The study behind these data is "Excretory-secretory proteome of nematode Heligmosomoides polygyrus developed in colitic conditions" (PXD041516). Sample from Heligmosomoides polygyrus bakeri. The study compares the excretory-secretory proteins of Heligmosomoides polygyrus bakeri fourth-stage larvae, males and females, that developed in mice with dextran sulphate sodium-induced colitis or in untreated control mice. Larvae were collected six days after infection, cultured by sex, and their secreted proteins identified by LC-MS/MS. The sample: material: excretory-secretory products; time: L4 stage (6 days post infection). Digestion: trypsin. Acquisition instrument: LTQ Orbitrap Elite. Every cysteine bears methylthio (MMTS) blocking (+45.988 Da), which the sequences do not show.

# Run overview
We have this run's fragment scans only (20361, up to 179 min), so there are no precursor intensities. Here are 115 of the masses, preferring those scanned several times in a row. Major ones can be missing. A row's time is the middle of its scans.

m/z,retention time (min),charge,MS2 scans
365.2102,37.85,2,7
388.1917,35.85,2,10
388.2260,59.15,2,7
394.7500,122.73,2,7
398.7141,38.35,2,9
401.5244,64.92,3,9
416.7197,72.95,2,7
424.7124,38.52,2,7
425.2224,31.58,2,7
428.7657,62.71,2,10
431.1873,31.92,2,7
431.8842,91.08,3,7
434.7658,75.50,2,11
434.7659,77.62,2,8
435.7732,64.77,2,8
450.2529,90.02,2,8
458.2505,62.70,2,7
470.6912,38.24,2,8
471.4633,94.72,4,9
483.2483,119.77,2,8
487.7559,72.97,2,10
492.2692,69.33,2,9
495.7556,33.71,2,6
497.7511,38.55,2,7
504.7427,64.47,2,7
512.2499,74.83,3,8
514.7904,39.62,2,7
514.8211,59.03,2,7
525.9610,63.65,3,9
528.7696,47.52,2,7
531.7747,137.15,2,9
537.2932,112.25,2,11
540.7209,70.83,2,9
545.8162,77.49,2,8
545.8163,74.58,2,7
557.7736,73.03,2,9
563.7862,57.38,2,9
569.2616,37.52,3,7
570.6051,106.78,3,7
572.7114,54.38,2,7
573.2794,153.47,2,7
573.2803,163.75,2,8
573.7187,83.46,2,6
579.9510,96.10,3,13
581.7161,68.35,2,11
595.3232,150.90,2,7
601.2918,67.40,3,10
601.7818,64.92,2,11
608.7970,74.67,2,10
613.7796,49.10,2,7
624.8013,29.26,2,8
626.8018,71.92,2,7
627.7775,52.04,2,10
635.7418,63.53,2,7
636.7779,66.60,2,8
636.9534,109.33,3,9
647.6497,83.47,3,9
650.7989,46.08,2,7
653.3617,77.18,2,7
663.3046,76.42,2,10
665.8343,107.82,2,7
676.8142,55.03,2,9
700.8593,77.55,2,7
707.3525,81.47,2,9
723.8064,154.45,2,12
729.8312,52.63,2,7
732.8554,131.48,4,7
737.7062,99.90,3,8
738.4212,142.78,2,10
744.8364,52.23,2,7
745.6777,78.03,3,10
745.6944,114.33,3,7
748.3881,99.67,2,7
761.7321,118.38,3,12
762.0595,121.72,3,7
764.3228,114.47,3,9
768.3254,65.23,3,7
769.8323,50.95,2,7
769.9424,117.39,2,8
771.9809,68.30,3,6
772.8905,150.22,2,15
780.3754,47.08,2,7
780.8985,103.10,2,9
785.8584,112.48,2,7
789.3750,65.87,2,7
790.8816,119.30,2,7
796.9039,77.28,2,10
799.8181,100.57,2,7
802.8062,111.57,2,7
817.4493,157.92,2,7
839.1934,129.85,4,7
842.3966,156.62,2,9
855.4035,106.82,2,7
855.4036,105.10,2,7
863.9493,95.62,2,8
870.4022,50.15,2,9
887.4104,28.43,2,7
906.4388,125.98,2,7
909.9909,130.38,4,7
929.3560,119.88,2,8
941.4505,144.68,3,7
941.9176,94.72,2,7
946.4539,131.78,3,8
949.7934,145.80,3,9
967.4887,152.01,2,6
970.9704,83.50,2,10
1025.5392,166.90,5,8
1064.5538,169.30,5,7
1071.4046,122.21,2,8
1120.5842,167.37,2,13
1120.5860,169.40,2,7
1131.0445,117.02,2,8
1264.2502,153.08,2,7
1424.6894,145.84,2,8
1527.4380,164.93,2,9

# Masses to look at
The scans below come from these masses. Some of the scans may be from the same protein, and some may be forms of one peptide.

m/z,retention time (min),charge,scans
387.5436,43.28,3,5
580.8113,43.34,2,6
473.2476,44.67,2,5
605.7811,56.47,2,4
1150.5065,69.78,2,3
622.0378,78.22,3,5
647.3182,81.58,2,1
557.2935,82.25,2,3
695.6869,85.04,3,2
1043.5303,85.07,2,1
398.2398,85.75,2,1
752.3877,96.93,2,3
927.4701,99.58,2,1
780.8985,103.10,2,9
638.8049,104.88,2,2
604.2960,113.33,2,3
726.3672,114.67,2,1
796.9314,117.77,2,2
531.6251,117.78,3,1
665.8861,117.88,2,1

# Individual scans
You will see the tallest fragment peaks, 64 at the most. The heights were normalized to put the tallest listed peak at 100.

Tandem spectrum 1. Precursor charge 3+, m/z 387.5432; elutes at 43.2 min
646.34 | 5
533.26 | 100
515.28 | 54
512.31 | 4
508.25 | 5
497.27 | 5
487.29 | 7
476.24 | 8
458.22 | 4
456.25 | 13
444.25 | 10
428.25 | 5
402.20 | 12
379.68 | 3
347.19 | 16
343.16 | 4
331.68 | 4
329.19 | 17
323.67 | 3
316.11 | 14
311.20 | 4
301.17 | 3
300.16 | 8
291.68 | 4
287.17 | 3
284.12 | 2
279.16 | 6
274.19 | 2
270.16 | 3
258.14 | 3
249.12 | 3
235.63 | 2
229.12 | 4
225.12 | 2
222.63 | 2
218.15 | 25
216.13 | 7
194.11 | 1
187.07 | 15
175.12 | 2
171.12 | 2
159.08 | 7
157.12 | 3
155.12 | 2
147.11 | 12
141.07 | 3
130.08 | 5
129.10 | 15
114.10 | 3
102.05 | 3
Assignments:
102.05: imm E
129.10: y1-H2O+
147.11: y1+
159.08: int(DA-CO)
187.07: int(DA)
216.13: b2+
218.15: y2+
222.63: b4++
229.12: int(ID)
311.20: b3-H2O+
316.11: int(GEE)
323.67: y6++
347.19: y3+
428.25: int(KIDA)
444.25: b4+
458.22: y4-H2O+
476.24: y4+
487.29: a5+
497.27: b5-H2O+
515.28: b5+
533.26: y5+
646.34: y6+
Top candidate: SKIDALGEEAK (0.99)

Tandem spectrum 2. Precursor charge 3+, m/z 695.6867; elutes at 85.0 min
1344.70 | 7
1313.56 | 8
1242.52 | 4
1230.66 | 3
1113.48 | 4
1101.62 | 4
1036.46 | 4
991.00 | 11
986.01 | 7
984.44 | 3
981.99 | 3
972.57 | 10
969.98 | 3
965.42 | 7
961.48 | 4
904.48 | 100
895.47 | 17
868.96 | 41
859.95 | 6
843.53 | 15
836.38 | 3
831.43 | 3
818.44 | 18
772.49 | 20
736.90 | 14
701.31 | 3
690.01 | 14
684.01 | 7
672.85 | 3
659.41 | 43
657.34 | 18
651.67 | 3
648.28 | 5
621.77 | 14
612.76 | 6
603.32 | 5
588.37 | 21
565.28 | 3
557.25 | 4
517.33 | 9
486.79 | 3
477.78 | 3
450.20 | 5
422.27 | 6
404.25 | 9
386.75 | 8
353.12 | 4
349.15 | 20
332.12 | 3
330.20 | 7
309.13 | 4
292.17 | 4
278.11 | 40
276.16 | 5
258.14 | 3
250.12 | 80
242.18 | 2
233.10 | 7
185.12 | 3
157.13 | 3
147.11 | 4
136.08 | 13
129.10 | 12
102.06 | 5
Assignments:
102.06: imm E
129.10: y1-H2O+
136.08: imm Y
242.18: int(LK)
250.12: a2+
258.14: y2-H2O+
276.16: y2+
278.11: b2+
292.17: int(YK)
332.12: b3-NH3+
349.15: b3+
386.75: y7++
404.25: y3+
422.27: y8++
450.20: b4+
477.78: y9-H2O++
486.79: y9++
517.33: y4+
557.25: b9++
588.37: y5+
603.32: y16+++
612.76: b10-H2O++
621.77: b10++
648.28: b11-H2O++
659.41: y6+
672.85: y12++
690.01: p-NH3+++
736.90: y13++
772.49: y7+
818.44: y14++
843.53: y8+
859.95: y15-H2O++
868.96: y15++
895.47: y16-H2O++
904.48: y16++
969.98: b17++
972.57: y9+
984.44: b8+
986.01: y17++
1101.62: y10+
1113.48: b9+
1230.66: y11+
1242.52: b10+
1313.56: b11+
1344.70: y12+
Top candidate: NYATYKNEEEALAALKEK (0.99)

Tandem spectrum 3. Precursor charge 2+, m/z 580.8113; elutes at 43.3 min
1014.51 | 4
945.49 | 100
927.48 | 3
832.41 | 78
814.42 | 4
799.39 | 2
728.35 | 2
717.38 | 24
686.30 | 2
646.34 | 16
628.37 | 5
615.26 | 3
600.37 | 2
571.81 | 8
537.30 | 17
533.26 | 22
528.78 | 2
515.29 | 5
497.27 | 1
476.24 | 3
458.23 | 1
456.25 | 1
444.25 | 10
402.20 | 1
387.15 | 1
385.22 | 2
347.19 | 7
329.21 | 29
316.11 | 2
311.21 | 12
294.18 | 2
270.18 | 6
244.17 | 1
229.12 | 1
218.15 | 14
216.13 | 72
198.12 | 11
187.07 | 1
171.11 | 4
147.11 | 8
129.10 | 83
The same neutral mass as scan 1, in a different charge state and at about the same time. Shared peaks include scan 1's b4+, b5+, y1+, y2+, y3+, y4+, y5+ and y6+.
Assignments:
129.10: y1-H2O+
147.11: y1+
171.11: int(LG)
187.07: int(DA)
198.12: b2-H2O+
216.13: b2+
218.15: y2+
229.12: int(ID)
311.21: b3-H2O+
316.11: int(GEE)
347.19: y3+
387.15: int(GEEA)
444.25: b4+
458.23: y4-H2O+
476.24: y4+
497.27: b5-H2O+
515.29: b5+
528.78: y10-NH3++
533.26: y5+
537.30: y10++
571.81: p-H2O++
628.37: b6+
646.34: y6+
717.38: y7+
832.41: y8+
927.48: y9-H2O+
945.49: y9+
1014.51: b10+
Top candidate: SKIDALGEEAK (0.99)

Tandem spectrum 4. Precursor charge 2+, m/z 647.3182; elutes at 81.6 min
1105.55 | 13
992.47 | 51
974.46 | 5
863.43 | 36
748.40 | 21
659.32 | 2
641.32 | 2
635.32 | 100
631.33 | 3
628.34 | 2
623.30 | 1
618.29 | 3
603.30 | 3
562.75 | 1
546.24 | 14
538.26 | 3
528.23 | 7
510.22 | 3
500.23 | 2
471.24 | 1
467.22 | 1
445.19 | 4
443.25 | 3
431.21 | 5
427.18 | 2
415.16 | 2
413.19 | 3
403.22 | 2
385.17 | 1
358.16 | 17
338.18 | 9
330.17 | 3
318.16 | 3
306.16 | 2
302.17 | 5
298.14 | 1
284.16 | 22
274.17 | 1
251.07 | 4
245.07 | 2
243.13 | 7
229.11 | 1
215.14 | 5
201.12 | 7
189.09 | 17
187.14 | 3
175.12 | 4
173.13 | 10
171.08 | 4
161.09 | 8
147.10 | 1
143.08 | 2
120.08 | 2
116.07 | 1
Assignments:
161.09: a2+
175.12: y1+
189.09: b2+
215.14: int(IE-CO)
243.13: int(IE)
245.07: int(ED)
284.16: b3-H2O+
298.14: int(PAE)
302.17: b3+
318.16: y5++
330.17: int(SIE)
338.18: y2+
358.16: int(IED)
403.22: a4+
431.21: b4+
445.19: int(SIED)
467.22: y3+
471.24: int(IEDI)
528.23: b5-H2O+
538.26: y4+
546.24: b5+
618.29: y5-NH3+
631.33: a6+
635.32: y5+
641.32: b6-H2O+
659.32: b6+
748.40: y6+
863.43: y7+
974.46: y8-H2O+
992.47: y8+
1105.55: y9+
Top candidate: TSIEDIPAEYR (0.99)

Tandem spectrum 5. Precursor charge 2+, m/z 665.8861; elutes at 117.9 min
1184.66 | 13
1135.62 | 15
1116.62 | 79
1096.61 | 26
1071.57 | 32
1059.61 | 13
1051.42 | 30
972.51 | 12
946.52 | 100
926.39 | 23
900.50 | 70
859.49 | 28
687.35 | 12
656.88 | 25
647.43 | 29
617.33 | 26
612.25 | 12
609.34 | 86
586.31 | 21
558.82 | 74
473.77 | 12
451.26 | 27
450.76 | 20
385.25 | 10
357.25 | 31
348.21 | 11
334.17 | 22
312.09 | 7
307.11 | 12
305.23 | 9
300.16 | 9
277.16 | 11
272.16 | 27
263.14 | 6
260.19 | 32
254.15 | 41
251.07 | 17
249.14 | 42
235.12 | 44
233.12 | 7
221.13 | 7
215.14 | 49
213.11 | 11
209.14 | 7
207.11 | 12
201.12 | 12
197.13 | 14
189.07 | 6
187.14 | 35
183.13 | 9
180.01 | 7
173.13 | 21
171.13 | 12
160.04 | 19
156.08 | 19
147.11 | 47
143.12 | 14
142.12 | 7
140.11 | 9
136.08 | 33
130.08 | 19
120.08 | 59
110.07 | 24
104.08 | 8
Assignments:
147.11: y1+
173.13: int(LS-CO)
187.14: a2+
197.13: b2-H2O+
201.12: int(LS)
215.14: b2+
254.15: b3-H2O+
260.19: y2+
272.16: b3+
357.25: a4+
385.25: b4+
473.77: y9++
558.82: y11++
609.34: y12++
656.88: p-H2O++
859.49: y8+
946.52: y9+
972.51: b10+
1059.61: y10+
1071.57: b11+
1116.62: y11+
1184.66: b12+
Top candidate: LTGLSDADKAVLK (0.90)

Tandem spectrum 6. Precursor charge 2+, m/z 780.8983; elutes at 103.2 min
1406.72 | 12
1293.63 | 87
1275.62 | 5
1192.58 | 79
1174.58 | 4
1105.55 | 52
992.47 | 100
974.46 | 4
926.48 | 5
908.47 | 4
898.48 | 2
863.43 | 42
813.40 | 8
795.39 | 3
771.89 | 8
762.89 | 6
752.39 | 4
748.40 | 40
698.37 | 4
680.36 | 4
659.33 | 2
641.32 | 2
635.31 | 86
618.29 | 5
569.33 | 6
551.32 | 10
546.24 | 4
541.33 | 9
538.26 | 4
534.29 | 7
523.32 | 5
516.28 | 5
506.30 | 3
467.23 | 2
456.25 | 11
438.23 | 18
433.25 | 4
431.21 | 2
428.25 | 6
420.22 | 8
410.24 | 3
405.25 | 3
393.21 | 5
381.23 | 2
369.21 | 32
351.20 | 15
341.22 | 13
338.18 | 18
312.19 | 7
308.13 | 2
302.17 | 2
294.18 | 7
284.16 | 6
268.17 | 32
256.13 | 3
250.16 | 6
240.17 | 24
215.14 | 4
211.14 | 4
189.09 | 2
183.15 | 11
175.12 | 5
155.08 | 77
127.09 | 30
Compared with scan 4, this peptide measures about 267.16 Da heavier. Shared peaks include scan 4's y2+, y3+, y4+, y5+, y6+, y7+, y8+ and y9+. Shifted by that mass: scan 4's b2+ to 456.25 (b5+ here), b3+ to 569.33 (b6+ here), b4+ to 698.37 (b7+ here), b5+ to 813.40 (b8+ here), b6+ to 926.48 (b9+ here).
Assignments:
127.09: a2+
155.08: b2+
175.12: y1+
189.09: int(TS)
215.14: int(IT)
240.17: a3+
250.16: b3-H2O+
268.17: b3+
284.16: int(ITS-H2O)
294.18: int(PIT-H2O)
302.17: int(ITS)
312.19: int(PIT)
338.18: y2+
341.22: a4+
351.20: b4-H2O+
369.21: b4+
428.25: a5+
431.21: int(TSIE)
438.23: b5-H2O+
456.25: b5+
467.23: y3+
538.26: y4+
541.33: a6+
551.32: b6-H2O+
569.33: b6+
618.29: y5-NH3+
635.31: y5+
680.36: b7-H2O+
698.37: b7+
748.40: y6+
752.39: y13++
771.89: p-H2O++
795.39: b8-H2O+
813.40: b8+
863.43: y7+
898.48: a9+
908.47: b9-H2O+
926.48: b9+
974.46: y8-H2O+
992.47: y8+
1105.55: y9+
1174.58: y10-H2O+
1192.58: y10+
1275.62: y11-H2O+
1293.63: y11+
1406.72: y12+
Top candidate: GPITSIEDIPAEYR (0.99)

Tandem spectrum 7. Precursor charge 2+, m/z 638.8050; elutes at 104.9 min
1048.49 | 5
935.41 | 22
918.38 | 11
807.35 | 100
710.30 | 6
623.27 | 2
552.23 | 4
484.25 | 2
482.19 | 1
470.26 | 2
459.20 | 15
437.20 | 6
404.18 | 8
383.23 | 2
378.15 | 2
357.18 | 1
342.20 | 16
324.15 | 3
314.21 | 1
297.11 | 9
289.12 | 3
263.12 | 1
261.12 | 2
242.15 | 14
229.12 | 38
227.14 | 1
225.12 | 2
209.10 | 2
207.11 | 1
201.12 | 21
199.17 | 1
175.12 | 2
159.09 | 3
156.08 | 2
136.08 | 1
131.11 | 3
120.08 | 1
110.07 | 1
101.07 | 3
Assignments:
101.07: imm Q
175.12: y1+
201.12: a2+
229.12: b2+
242.15: int(IQ)
314.21: a3+
342.20: b3+
404.18: y7++
437.20: y3+
459.20: y8-H2O++
470.26: b4+
552.23: y4+
623.27: y5+
710.30: y6+
807.35: y7+
918.38: y8-NH3+
935.41: y8+
1048.49: y9+
Top candidate: DLIQPSADLCR (0.99)

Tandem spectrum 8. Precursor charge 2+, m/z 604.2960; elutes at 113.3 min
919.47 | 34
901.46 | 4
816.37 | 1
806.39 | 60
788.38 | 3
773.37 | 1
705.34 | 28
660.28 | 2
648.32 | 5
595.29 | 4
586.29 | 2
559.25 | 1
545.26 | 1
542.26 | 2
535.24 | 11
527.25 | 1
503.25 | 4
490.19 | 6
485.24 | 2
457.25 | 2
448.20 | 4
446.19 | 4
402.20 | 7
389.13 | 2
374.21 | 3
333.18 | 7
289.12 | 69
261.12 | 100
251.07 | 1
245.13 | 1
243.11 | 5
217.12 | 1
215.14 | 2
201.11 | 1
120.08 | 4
Assignments:
120.08: imm F
215.14: int(LT)
261.12: a2+
289.12: b2+
333.18: y3+
374.21: a3+
389.13: int(SDAD)
402.20: b3+
448.20: y4+
485.24: b4-H2O+
503.25: b4+
535.24: y5+
542.26: b5-H2O+
595.29: p-H2O++
648.32: y6+
705.34: y7+
788.38: y8-H2O+
806.39: y8+
901.46: y9-H2O+
919.47: y9+
Top candidate: (+26)-DFLTGLSDADK (0.80)

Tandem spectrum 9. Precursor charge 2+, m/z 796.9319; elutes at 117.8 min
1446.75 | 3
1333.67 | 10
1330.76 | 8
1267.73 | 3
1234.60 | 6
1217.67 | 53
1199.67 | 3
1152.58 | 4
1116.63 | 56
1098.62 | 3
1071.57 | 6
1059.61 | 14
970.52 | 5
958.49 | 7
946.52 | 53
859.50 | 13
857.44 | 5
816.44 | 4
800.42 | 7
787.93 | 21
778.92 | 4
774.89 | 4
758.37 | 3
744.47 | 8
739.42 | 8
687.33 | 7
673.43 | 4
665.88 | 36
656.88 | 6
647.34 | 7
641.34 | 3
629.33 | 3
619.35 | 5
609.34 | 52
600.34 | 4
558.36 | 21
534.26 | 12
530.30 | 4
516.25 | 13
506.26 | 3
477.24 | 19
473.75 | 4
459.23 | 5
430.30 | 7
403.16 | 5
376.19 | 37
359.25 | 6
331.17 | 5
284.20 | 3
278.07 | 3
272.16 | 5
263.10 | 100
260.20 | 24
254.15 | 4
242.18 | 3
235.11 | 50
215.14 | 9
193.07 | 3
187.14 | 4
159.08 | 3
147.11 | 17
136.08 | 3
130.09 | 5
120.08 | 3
Relative to scan 5, the neutral mass is about 262.09 Da heavier. Shared peaks include scan 5's y1+, y2+, y9+, y10+, y11+ and y12++. Moved by the same mass: that scan's b2+ to 477.24 (b4+ here), b3+ to 534.26 (b5+ here), b4+ to 647.34 (b6+ here), b10+ to 1234.60 (b12+ here), b11+ to 1333.67 (b13+ here).
Assignments:
120.08: imm F
130.09: y1-NH3+
147.11: y1+
187.14: int(LT-CO)
215.14: int(LT)
235.11: a2+
254.15: int(LTG-H2O)
260.20: y2+
263.10: b2+
272.16: int(LTG)
284.20: int(AVL)
376.19: b3+
430.30: y4+
459.23: b4-H2O+
477.24: b4+
506.26: a5+
516.25: b5-H2O+
530.30: y10++
534.26: b5+
600.34: y12-H2O++
609.34: y12++
619.35: a6+
629.33: b6-H2O+
647.34: b6+
656.88: y13-H2O++
665.88: y13++
673.43: y6+
739.42: y14++
744.47: y7+
787.93: p-H2O++
946.52: y9+
1059.61: y10+
1098.62: y11-H2O+
1116.63: y11+
1199.67: y12-H2O+
1217.67: y12+
1234.60: b12+
1330.76: y13+
1333.67: b13+
1446.75: b14+
Top candidate: DFLTGLSDADKAVLK (0.99)

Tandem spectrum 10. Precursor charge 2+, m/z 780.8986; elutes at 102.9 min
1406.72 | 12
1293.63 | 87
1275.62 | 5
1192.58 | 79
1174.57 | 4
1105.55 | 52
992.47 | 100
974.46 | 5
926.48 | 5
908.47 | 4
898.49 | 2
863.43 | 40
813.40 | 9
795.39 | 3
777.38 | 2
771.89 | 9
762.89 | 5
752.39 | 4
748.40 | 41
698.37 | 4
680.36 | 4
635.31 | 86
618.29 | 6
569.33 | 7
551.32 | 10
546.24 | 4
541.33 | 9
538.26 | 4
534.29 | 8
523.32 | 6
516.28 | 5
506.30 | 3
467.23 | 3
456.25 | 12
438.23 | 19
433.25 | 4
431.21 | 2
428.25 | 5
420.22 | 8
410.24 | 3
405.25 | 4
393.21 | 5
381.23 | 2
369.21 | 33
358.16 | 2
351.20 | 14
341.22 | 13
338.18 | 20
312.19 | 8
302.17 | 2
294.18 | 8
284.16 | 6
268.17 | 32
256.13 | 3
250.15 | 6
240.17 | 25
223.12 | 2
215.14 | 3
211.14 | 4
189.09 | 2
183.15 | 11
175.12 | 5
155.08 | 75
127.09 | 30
Same precursor as scan 6 and at about the same time. Recurring here: that scan's y6+, y7+, y8+, y9+, y10+, y11+, y12+ and y13++.
Assignments:
127.09: a2+
155.08: b2+
175.12: y1+
189.09: int(TS)
215.14: int(IT)
240.17: a3+
250.15: b3-H2O+
268.17: b3+
284.16: int(ITS-H2O)
294.18: int(PIT-H2O)
302.17: int(ITS)
312.19: int(PIT)
338.18: y2+
341.22: a4+
351.20: b4-H2O+
358.16: int(IED)
369.21: b4+
428.25: a5+
431.21: int(TSIE)
438.23: b5-H2O+
456.25: b5+
467.23: y3+
538.26: y4+
541.33: a6+
551.32: b6-H2O+
569.33: b6+
618.29: y5-NH3+
635.31: y5+
680.36: b7-H2O+
698.37: b7+
748.40: y6+
752.39: y13++
771.89: p-H2O++
795.39: b8-H2O+
813.40: b8+
863.43: y7+
898.49: a9+
908.47: b9-H2O+
926.48: b9+
974.46: y8-H2O+
992.47: y8+
1105.55: y9+
1174.57: y10-H2O+
1192.58: y10+
1275.62: y11-H2O+
1293.63: y11+
1406.72: y12+
Top candidate: GPITSIEDIPAEYR (0.99)

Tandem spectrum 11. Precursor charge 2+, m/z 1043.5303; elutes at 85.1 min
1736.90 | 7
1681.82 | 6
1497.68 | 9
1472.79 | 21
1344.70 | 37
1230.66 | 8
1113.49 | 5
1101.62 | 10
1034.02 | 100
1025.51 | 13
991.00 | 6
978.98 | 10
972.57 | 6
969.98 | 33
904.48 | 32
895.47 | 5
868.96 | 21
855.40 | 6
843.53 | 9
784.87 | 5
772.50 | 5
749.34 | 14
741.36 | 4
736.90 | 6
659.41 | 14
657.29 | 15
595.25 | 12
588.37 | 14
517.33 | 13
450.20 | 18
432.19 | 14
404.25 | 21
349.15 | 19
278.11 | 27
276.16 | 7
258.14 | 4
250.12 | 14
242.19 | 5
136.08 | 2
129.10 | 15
Assignments:
129.10: y1-H2O+
136.08: imm Y
242.19: int(LK)
250.12: a2+
258.14: y2-H2O+
276.16: y2+
278.11: b2+
349.15: b3+
404.25: y3+
432.19: b4-H2O+
450.20: b4+
517.33: y4+
588.37: y5+
595.25: b5-H2O+
657.29: b11++
659.41: y6+
736.90: y13++
741.36: b6+
749.34: b13++
772.50: y7+
784.87: b14++
843.53: y8+
855.40: b7+
868.96: y15++
895.47: y16-H2O++
904.48: y16++
969.98: b17++
972.57: y9+
1034.02: p-H2O++
1101.62: y10+
1113.49: b9+
1230.66: y11+
1344.70: y12+
1472.79: y13+
1497.68: b13+
1736.90: y15+
Top candidate: NYATYKNEEEALAALKEK via the M+1 peak (0.99)

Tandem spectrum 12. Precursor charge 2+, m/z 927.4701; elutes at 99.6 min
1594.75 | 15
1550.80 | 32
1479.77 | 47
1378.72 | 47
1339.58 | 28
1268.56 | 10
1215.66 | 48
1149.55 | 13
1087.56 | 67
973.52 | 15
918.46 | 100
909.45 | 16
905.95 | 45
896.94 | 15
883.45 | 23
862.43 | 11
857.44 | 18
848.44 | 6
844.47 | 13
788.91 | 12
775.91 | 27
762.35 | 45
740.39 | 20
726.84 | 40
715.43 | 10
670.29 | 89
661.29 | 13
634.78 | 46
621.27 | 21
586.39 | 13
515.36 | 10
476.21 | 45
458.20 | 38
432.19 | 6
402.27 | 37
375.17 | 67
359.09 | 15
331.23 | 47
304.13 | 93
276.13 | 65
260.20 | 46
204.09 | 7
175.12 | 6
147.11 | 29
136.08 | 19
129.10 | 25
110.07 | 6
Assignments:
129.10: y1-H2O+
136.08: imm Y
147.11: y1+
260.20: y2+
276.13: a2+
304.13: b2+
331.23: y3+
375.17: b3+
402.27: y4+
458.20: b4-H2O+
476.21: b4+
515.36: y5+
586.39: y6+
621.27: b5-H2O+
634.78: b10++
661.29: b11-H2O++
670.29: b11++
715.43: y7+
726.84: b12++
740.39: y13++
762.35: b13++
775.91: y14++
844.47: y8+
857.44: y15++
918.46: p-H2O++
973.52: y9+
1087.56: y10+
1215.66: y11+
1339.58: b11+
1378.72: y12+
1479.77: y13+
1550.80: y14+
1594.75: b14+
Top candidate: (+26)-NYATYKNEEEALAALK (0.85)

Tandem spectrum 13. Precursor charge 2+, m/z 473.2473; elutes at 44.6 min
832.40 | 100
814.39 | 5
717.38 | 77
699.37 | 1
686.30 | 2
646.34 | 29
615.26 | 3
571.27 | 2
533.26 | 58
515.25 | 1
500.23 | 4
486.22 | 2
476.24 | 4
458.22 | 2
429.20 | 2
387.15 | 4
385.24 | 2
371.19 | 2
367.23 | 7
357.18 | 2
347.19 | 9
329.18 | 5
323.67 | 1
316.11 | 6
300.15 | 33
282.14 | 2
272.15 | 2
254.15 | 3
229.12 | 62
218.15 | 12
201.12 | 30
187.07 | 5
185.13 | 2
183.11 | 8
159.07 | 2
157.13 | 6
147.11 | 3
Against scan 1, this peptide measures about 215.13 Da lighter. Shared peaks include that scan's y1+, y2+, y3+, y4+, y5+, y6+ and y6++. Shifted by that mass: that scan's b4+ to 229.12 (b2+ here), b5+ to 300.15 (b3+ here).
Assignments:
147.11: y1+
157.13: int(AL-CO)
159.07: int(DA-CO)
185.13: int(AL)
187.07: int(DA)
201.12: a2+
218.15: y2+
229.12: b2+
282.14: b3-H2O+
300.15: b3+
316.11: int(GEE)
323.67: y6++
329.18: y3-H2O+
347.19: y3+
357.18: int(DALG)
371.19: int(ALGE)
387.15: int(GEEA)
429.20: int(LGEE)
458.22: y4-H2O+
476.24: y4+
515.25: y5-H2O+
533.26: y5+
646.34: y6+
699.37: y7-H2O+
717.38: y7+
814.39: y8-H2O+
832.40: y8+
Top candidate: IDALGEEAK (0.99)

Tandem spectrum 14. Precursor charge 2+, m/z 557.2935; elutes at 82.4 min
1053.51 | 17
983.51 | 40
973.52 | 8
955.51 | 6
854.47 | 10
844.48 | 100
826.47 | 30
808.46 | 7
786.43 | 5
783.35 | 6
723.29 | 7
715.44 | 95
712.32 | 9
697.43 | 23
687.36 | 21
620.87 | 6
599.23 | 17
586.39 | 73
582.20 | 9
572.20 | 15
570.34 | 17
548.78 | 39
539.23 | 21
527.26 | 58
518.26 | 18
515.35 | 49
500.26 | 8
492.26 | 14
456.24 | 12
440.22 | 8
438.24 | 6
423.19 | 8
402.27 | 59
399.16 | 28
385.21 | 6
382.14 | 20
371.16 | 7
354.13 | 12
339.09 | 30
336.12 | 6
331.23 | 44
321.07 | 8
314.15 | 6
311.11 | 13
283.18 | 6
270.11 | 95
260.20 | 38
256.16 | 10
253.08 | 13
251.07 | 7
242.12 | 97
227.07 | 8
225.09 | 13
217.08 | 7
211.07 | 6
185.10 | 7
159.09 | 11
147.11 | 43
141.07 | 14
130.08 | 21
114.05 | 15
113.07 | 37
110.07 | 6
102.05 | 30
Compared with scan 12, this peptide measures about 740.35 Da lighter. The peaks in common include that scan's y2+, y3+, y4+, y5+, y6+, y7+, y8+ and y9+. Moved by the same mass: that scan's b11+ to 599.23 (b5+ here).
Assignments:
102.05: imm E
113.07: a1+
141.07: b1+
147.11: y1+
242.12: a2+
253.08: b2-NH3+
256.16: int(ALA)
260.20: y2+
270.11: b2+
331.23: y3+
371.16: a3+
385.21: int(EALA)
402.27: y4+
515.35: y5+
548.78: p-NH3++
582.20: b5-NH3+
586.39: y6+
599.23: b5+
697.43: y7-H2O+
712.32: b6+
715.44: y7+
783.35: b7+
826.47: y8-H2O+
844.48: y8+
955.51: y9-H2O+
973.52: y9+
Top candidate: (+26)-NEEEALAALK (0.80)

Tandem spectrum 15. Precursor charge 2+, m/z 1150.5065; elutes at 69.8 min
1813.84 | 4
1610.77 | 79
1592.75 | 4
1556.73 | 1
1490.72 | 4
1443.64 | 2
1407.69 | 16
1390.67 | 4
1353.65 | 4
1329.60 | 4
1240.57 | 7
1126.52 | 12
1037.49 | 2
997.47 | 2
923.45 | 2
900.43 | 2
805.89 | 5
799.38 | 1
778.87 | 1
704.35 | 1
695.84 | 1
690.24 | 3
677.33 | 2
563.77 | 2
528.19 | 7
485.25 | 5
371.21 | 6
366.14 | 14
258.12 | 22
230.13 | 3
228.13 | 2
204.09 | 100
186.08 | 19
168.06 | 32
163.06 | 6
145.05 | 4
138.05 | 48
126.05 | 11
Assignments:
138.05: ox HexNAc fragment
168.06: ox HexNAc-2H2O
186.08: ox HexNAc-H2O
204.09: ox HexNAc
228.13: int(IN)
230.13: a2+
258.12: b2+
366.14: ox HexHexNAc
371.21: b3+
485.25: b4+
528.19: ox Hex2HexNAc
704.35: Y0++
805.89: Y1++
923.45: y8+
997.47: b9+
1037.49: y9+
1407.69: Y0+
1610.77: Y1+
1813.84: Y2+
Top candidate: AWINPETN(HexNAc2Hex3)ATYK (0.90)

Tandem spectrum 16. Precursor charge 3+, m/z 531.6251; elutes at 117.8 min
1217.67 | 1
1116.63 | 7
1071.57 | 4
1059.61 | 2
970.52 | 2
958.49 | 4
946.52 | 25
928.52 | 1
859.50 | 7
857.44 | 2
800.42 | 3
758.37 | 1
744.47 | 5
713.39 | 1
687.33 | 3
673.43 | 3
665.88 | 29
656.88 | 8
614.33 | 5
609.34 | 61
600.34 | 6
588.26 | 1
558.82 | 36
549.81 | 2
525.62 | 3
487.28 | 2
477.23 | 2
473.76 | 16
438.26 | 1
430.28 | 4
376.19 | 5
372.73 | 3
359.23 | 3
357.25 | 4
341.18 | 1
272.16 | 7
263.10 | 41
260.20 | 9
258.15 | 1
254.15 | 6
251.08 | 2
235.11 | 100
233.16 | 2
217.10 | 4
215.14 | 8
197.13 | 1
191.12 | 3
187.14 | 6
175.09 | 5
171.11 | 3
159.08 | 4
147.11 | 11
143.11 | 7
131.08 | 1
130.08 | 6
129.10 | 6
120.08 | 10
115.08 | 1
Same neutral mass as scan 9, in a different charge state and at about the same time. The peaks in common include that scan's y6+, y7+, y9+, y10+, y11+, y12+, y12++ and y13++.
Assignments:
120.08: imm F
129.10: y1-H2O+
130.08: y1-NH3+
131.08: int(TG-CO)
147.11: y1+
159.08: int(TG)
171.11: int(GL)
235.11: a2+
254.15: int(LTG-H2O)
258.15: int(GLS)
260.20: y2+
263.10: b2+
272.16: int(LTG)
376.19: b3+
473.76: y9++
477.23: b4+
525.62: p-H2O+++
549.81: y11-H2O++
558.82: y11++
600.34: y12-H2O++
609.34: y12++
656.88: y13-H2O++
665.88: y13++
673.43: y6+
744.47: y7+
859.50: y8+
928.52: y9-H2O+
946.52: y9+
1059.61: y10+
1116.63: y11+
1217.67: y12+
Top candidate: DFLTGLSDADKAVLK (0.99)

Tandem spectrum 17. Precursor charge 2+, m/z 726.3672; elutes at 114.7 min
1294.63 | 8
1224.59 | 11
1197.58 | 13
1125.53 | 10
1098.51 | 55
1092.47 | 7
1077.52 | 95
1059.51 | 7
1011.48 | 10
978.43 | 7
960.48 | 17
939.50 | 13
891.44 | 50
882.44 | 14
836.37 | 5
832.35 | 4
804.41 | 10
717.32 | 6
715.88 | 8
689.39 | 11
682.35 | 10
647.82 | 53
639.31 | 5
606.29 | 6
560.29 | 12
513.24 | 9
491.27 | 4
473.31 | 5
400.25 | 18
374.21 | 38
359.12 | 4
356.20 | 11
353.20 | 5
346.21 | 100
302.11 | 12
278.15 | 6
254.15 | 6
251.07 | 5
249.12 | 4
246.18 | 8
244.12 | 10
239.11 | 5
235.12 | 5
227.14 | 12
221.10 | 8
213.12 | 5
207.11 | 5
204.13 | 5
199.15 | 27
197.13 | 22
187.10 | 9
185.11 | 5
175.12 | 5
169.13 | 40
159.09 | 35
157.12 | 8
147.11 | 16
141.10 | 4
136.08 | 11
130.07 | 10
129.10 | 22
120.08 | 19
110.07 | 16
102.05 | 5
Assignments:
102.05: imm E
136.08: imm Y
147.11: y1+
254.15: b3+
278.15: y2+
491.27: y4+
606.29: y5+
639.31: y11-NH3++
647.82: y11++
882.44: y7+
1011.48: y8+
1098.51: y9+
1197.58: y10+
1294.63: y11+
Top candidate: GVPVSEYLDNVMK via the M+1 peak (0.99)

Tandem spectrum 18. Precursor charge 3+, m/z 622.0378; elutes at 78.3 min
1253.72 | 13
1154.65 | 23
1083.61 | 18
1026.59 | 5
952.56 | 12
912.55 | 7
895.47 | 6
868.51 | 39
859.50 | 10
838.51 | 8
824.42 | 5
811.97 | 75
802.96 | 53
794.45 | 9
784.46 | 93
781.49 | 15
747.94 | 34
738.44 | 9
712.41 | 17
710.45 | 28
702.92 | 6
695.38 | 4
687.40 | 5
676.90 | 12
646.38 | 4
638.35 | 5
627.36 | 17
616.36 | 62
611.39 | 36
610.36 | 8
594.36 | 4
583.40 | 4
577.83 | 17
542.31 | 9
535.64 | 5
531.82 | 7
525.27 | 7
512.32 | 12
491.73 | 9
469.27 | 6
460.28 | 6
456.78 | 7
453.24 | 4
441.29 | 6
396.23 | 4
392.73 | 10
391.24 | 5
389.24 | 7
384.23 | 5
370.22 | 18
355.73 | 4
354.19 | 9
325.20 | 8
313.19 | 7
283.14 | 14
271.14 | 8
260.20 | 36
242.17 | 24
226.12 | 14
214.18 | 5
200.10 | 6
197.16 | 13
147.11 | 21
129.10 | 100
Assignments:
129.10: y1-H2O+
147.11: y1+
200.10: int(QA)
260.20: y2+
271.14: int(QAA)
355.73: b7++
389.24: y3+
392.73: y7++
441.29: b4+
456.78: y8++
460.28: y4+
512.32: b5+
525.27: int(PNLAE)
531.82: b11-H2O++
542.31: y10++
577.83: y11++
594.36: b6-NH3+
611.39: b6+
616.36: p-NH3+++
627.36: y12++
638.35: int(PNLAEL)
646.38: b13++
676.90: y13++
687.40: y6+
702.92: b14++
710.45: b7+
738.44: b15++
747.94: y15++
781.49: b8+
784.46: y7+
794.45: b16-NH3++
802.96: b16++
811.97: y16++
838.51: b9+
859.50: b17++
868.51: y17++
912.55: y8+
952.56: b10+
1026.59: y9+
1083.61: y10+
1154.65: y11+
1253.72: y12+
Top candidate: KIQAAVVAGNKPNLAELK (0.99)

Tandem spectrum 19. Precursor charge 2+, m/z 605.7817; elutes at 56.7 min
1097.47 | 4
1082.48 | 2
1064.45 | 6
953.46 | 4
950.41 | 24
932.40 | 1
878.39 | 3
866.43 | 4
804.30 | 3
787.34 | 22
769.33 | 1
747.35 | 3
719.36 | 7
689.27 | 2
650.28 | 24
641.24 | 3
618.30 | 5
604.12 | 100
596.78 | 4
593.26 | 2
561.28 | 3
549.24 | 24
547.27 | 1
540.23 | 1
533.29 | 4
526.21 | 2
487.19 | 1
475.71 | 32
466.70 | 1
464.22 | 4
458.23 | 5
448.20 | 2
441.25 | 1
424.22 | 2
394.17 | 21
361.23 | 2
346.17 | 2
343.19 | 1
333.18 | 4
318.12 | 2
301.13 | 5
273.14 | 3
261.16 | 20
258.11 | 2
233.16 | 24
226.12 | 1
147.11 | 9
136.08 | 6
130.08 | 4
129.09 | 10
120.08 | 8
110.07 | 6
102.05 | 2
Assignments:
102.05: imm E
110.07: imm H
120.08: imm F
136.08: imm Y
147.11: y1+
233.16: a2+
261.16: b2+
273.14: int(YH-CO)
301.13: int(YH)
333.18: y3+
394.17: y7++
424.22: b3+
448.20: int(FYH)
464.22: y4+
466.70: y8-H2O++
475.71: y8++
487.19: int(YHGE)
533.29: a4+
540.23: y9-H2O++
549.24: y9++
561.28: b4+
593.26: y5+
596.78: p-H2O++
618.30: b5+
650.28: y6+
747.35: b6+
769.33: y7-H2O+
787.34: y7+
878.39: b7+
932.40: y8-H2O+
950.41: y8+
1064.45: b9+
1097.47: y9+
Top candidate: LFYHGEMADK (0.99)

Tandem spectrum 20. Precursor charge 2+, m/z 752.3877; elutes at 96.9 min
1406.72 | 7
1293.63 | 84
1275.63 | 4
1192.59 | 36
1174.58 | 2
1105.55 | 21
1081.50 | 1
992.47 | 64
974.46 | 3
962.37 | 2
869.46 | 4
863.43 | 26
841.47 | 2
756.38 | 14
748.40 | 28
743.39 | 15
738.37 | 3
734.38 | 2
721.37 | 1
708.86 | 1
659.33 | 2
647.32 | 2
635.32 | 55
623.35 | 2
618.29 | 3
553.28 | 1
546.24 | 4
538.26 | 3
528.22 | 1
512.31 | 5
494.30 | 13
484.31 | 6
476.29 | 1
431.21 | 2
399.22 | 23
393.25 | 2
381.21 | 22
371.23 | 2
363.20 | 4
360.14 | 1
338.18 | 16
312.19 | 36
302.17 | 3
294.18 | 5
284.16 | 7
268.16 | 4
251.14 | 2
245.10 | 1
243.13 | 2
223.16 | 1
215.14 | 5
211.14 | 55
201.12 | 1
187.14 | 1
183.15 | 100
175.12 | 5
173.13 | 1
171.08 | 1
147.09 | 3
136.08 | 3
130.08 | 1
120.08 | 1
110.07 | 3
Relative to scan 6, the neutral mass is about 57.02 Da lighter. Recurring here: that scan's y5+, y6+, y7+, y8+, y9+, y10+, y11+ and y12+. Shifted by that mass: scan 6's b3+ to 211.14 (b2+ here), b4+ to 312.19 (b3+ here), b5+ to 399.22 (b4+ here), b6+ to 512.31 (b5+ here), b8+ to 756.38 (b7+ here).
Assignments:
136.08: imm Y
173.13: int(SI-CO)
175.12: y1+
183.15: a2+
187.14: int(IT-CO)
201.12: int(SI)
211.14: b2+
215.14: int(IT)
243.13: int(IE)
294.18: b3-H2O+
302.17: int(ITS)
312.19: b3+
338.18: y2+
371.23: a4+
381.21: b4-H2O+
399.22: b4+
431.21: int(TSIE)
484.31: a5+
494.30: b5-H2O+
512.31: b5+
538.26: y4+
553.28: y9++
618.29: y5-NH3+
623.35: b6-H2O+
635.32: y5+
647.32: y11++
738.37: b7-H2O+
743.39: p-H2O++
748.40: y6+
756.38: b7+
841.47: a8+
863.43: y7+
869.46: b8+
974.46: y8-H2O+
992.47: y8+
1105.55: y9+
1174.58: y10-H2O+
1192.59: y10+
1275.63: y11-H2O+
1293.63: y11+
1406.72: y12+
Top candidate: PITSIEDIPAEYR (0.99)

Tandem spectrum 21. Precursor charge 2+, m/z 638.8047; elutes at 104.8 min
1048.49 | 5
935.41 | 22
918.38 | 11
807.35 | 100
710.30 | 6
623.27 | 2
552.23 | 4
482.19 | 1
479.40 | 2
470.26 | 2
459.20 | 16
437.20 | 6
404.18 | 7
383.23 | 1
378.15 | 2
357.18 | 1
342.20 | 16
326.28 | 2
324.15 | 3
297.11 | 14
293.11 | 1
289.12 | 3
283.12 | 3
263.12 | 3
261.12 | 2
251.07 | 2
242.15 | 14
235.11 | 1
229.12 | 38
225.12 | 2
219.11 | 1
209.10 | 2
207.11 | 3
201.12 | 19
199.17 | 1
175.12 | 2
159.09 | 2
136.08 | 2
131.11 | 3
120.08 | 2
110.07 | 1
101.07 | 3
Same precursor as scan 7 and at about the same time. Recurring here: scan 7's y3+, y4+, y5+, y6+, y7+, y7++, y8+ and y9+.
Assignments:
101.07: imm Q
175.12: y1+
201.12: a2+
229.12: b2+
242.15: int(IQ)
342.20: b3+
404.18: y7++
437.20: y3+
459.20: y8-H2O++
470.26: b4+
552.23: y4+
623.27: y5+
710.30: y6+
807.35: y7+
918.38: y8-NH3+
935.41: y8+
1048.49: y9+
Top candidate: DLIQPSADLCR (0.99)

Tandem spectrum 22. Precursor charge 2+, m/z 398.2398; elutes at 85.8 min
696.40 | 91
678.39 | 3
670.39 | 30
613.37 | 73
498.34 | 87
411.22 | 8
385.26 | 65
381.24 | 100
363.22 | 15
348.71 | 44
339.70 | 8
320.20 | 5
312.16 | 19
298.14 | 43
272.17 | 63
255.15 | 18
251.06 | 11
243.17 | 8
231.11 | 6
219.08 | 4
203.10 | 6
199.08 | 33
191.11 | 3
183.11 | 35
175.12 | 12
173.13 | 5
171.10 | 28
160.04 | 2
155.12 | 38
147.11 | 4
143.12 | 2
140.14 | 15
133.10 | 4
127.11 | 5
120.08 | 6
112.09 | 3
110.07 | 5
Assignments:
112.09: imm R-NH3
155.12: a2+
183.11: b2+
255.15: y2-NH3+
272.17: y2+
298.14: b3+
385.26: y3+
411.22: b4+
498.34: y4+
613.37: y5+
670.39: y6+
Top candidate: (+26)-VGDLLPR (0.30)

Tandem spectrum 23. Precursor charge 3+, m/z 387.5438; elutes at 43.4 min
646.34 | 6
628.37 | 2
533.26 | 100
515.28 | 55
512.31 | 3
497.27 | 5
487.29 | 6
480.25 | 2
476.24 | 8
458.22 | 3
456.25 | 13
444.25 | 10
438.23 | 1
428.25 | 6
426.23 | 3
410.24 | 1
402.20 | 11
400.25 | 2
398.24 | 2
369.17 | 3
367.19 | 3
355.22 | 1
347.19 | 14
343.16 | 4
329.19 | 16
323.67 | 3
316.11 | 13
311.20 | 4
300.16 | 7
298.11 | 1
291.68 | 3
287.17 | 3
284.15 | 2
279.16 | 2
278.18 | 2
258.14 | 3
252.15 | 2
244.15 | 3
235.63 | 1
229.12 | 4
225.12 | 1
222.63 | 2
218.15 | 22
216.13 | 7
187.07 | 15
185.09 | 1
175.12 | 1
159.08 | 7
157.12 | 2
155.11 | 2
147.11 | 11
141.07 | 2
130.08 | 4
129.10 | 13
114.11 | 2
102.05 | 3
Same neutral mass as scan 3, at another charge and at about the same time. Shared peaks include scan 3's b5+, b6+, y1+, y2+, y3+, y4+, y5+ and y6+.
Assignments:
102.05: imm E
129.10: y1-H2O+
147.11: y1+
159.08: int(DA-CO)
187.07: int(DA)
216.13: b2+
218.15: y2+
222.63: b4++
229.12: int(ID)
316.11: int(GEE)
323.67: y6++
347.19: y3+
426.23: b4-H2O+
428.25: int(KIDA)
444.25: b4+
458.22: y4-H2O+
476.24: y4+
487.29: a5+
497.27: b5-H2O+
515.28: b5+
533.26: y5+
628.37: b6+
646.34: y6+
Top candidate: SKIDALGEEAK (0.99)

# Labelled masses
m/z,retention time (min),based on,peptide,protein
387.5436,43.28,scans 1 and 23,SKIDALGEEAK,Fatty-acid and retinol-binding protein 1 (A0A183GLK6)
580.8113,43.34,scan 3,SKIDALGEEAK,Fatty-acid and retinol-binding protein 1 (A0A183GLK6)
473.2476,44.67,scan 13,IDALGEEAK,Fatty-acid and retinol-binding protein 1 (A0A183GLK6)
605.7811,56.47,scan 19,LFYHGEMADK,Tudor domain-containing protein (A0A183G4X1)
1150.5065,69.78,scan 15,AWINPETN(HexNAc2Hex3)ATYK,Tudor domain-containing protein (A0A183G4X1)
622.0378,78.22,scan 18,KIQAAVVAGNKPNLAELK,Fatty-acid and retinol-binding protein 1 (A0A183GLK6)
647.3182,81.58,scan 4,TSIEDIPAEYR,Fatty-acid and retinol-binding protein 1 (A0A183GLK6)
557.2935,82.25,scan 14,(+26)-NEEEALAALK (uncertain),"Fatty-acid and retinol-binding protein 1 (A0A183GLK6), if the peptide is right"
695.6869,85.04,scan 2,NYATYKNEEEALAALKEK,Fatty-acid and retinol-binding protein 1 (A0A183GLK6)
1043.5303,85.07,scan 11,NYATYKNEEEALAALKEK via the M+1 peak,Fatty-acid and retinol-binding protein 1 (A0A183GLK6)
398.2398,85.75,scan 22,(+26)-VGDLLPR (only a guess),"Tudor domain-containing protein (A0A183G4X1), if the peptide is right"
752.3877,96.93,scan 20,PITSIEDIPAEYR,Fatty-acid and retinol-binding protein 1 (A0A183GLK6)
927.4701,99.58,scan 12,(+26)-NYATYKNEEEALAALK,Fatty-acid and retinol-binding protein 1 (A0A183GLK6)
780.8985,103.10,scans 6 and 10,GPITSIEDIPAEYR,Fatty-acid and retinol-binding protein 1 (A0A183GLK6)
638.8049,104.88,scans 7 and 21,DLIQPSADLCR,Tudor domain-containing protein (A0A183G4X1)
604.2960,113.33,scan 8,(+26)-DFLTGLSDADK (uncertain),"Fatty-acid and retinol-binding protein 1 (A0A183GLK6), if the peptide is right"
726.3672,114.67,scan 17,GVPVSEYLDNVMK via the M+1 peak,Tudor domain-containing protein (A0A183G4X1)
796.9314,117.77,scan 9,DFLTGLSDADKAVLK,Fatty-acid and retinol-binding protein 1 (A0A183GLK6)
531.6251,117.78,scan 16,DFLTGLSDADKAVLK,Fatty-acid and retinol-binding protein 1 (A0A183GLK6)
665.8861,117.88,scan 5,LTGLSDADKAVLK,Fatty-acid and retinol-binding protein 1 (A0A183GLK6)

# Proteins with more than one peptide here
- Scans 1, 2, 3, 4, 5, 6, 9, 10, 11, 12, 13, 16, 18, 20 and 23: 10 peptides of Fatty-acid and retinol-binding protein 1 (HPBE_LOCUS23575, A0A183GLK6). These scans cover residues 18-31, 40-54, 59-76, 93-103 and 115-132 of its 180 residues. Scans 8 and 14 may belong here too.
- Scans 7, 15, 17, 19 and 21: 4 peptides of Tudor domain-containing protein (A0A183G4X1). These scans cover residues 72-82, 84-96, 110-121 and 147-156 of its 179 residues. Scan 22 may belong here too.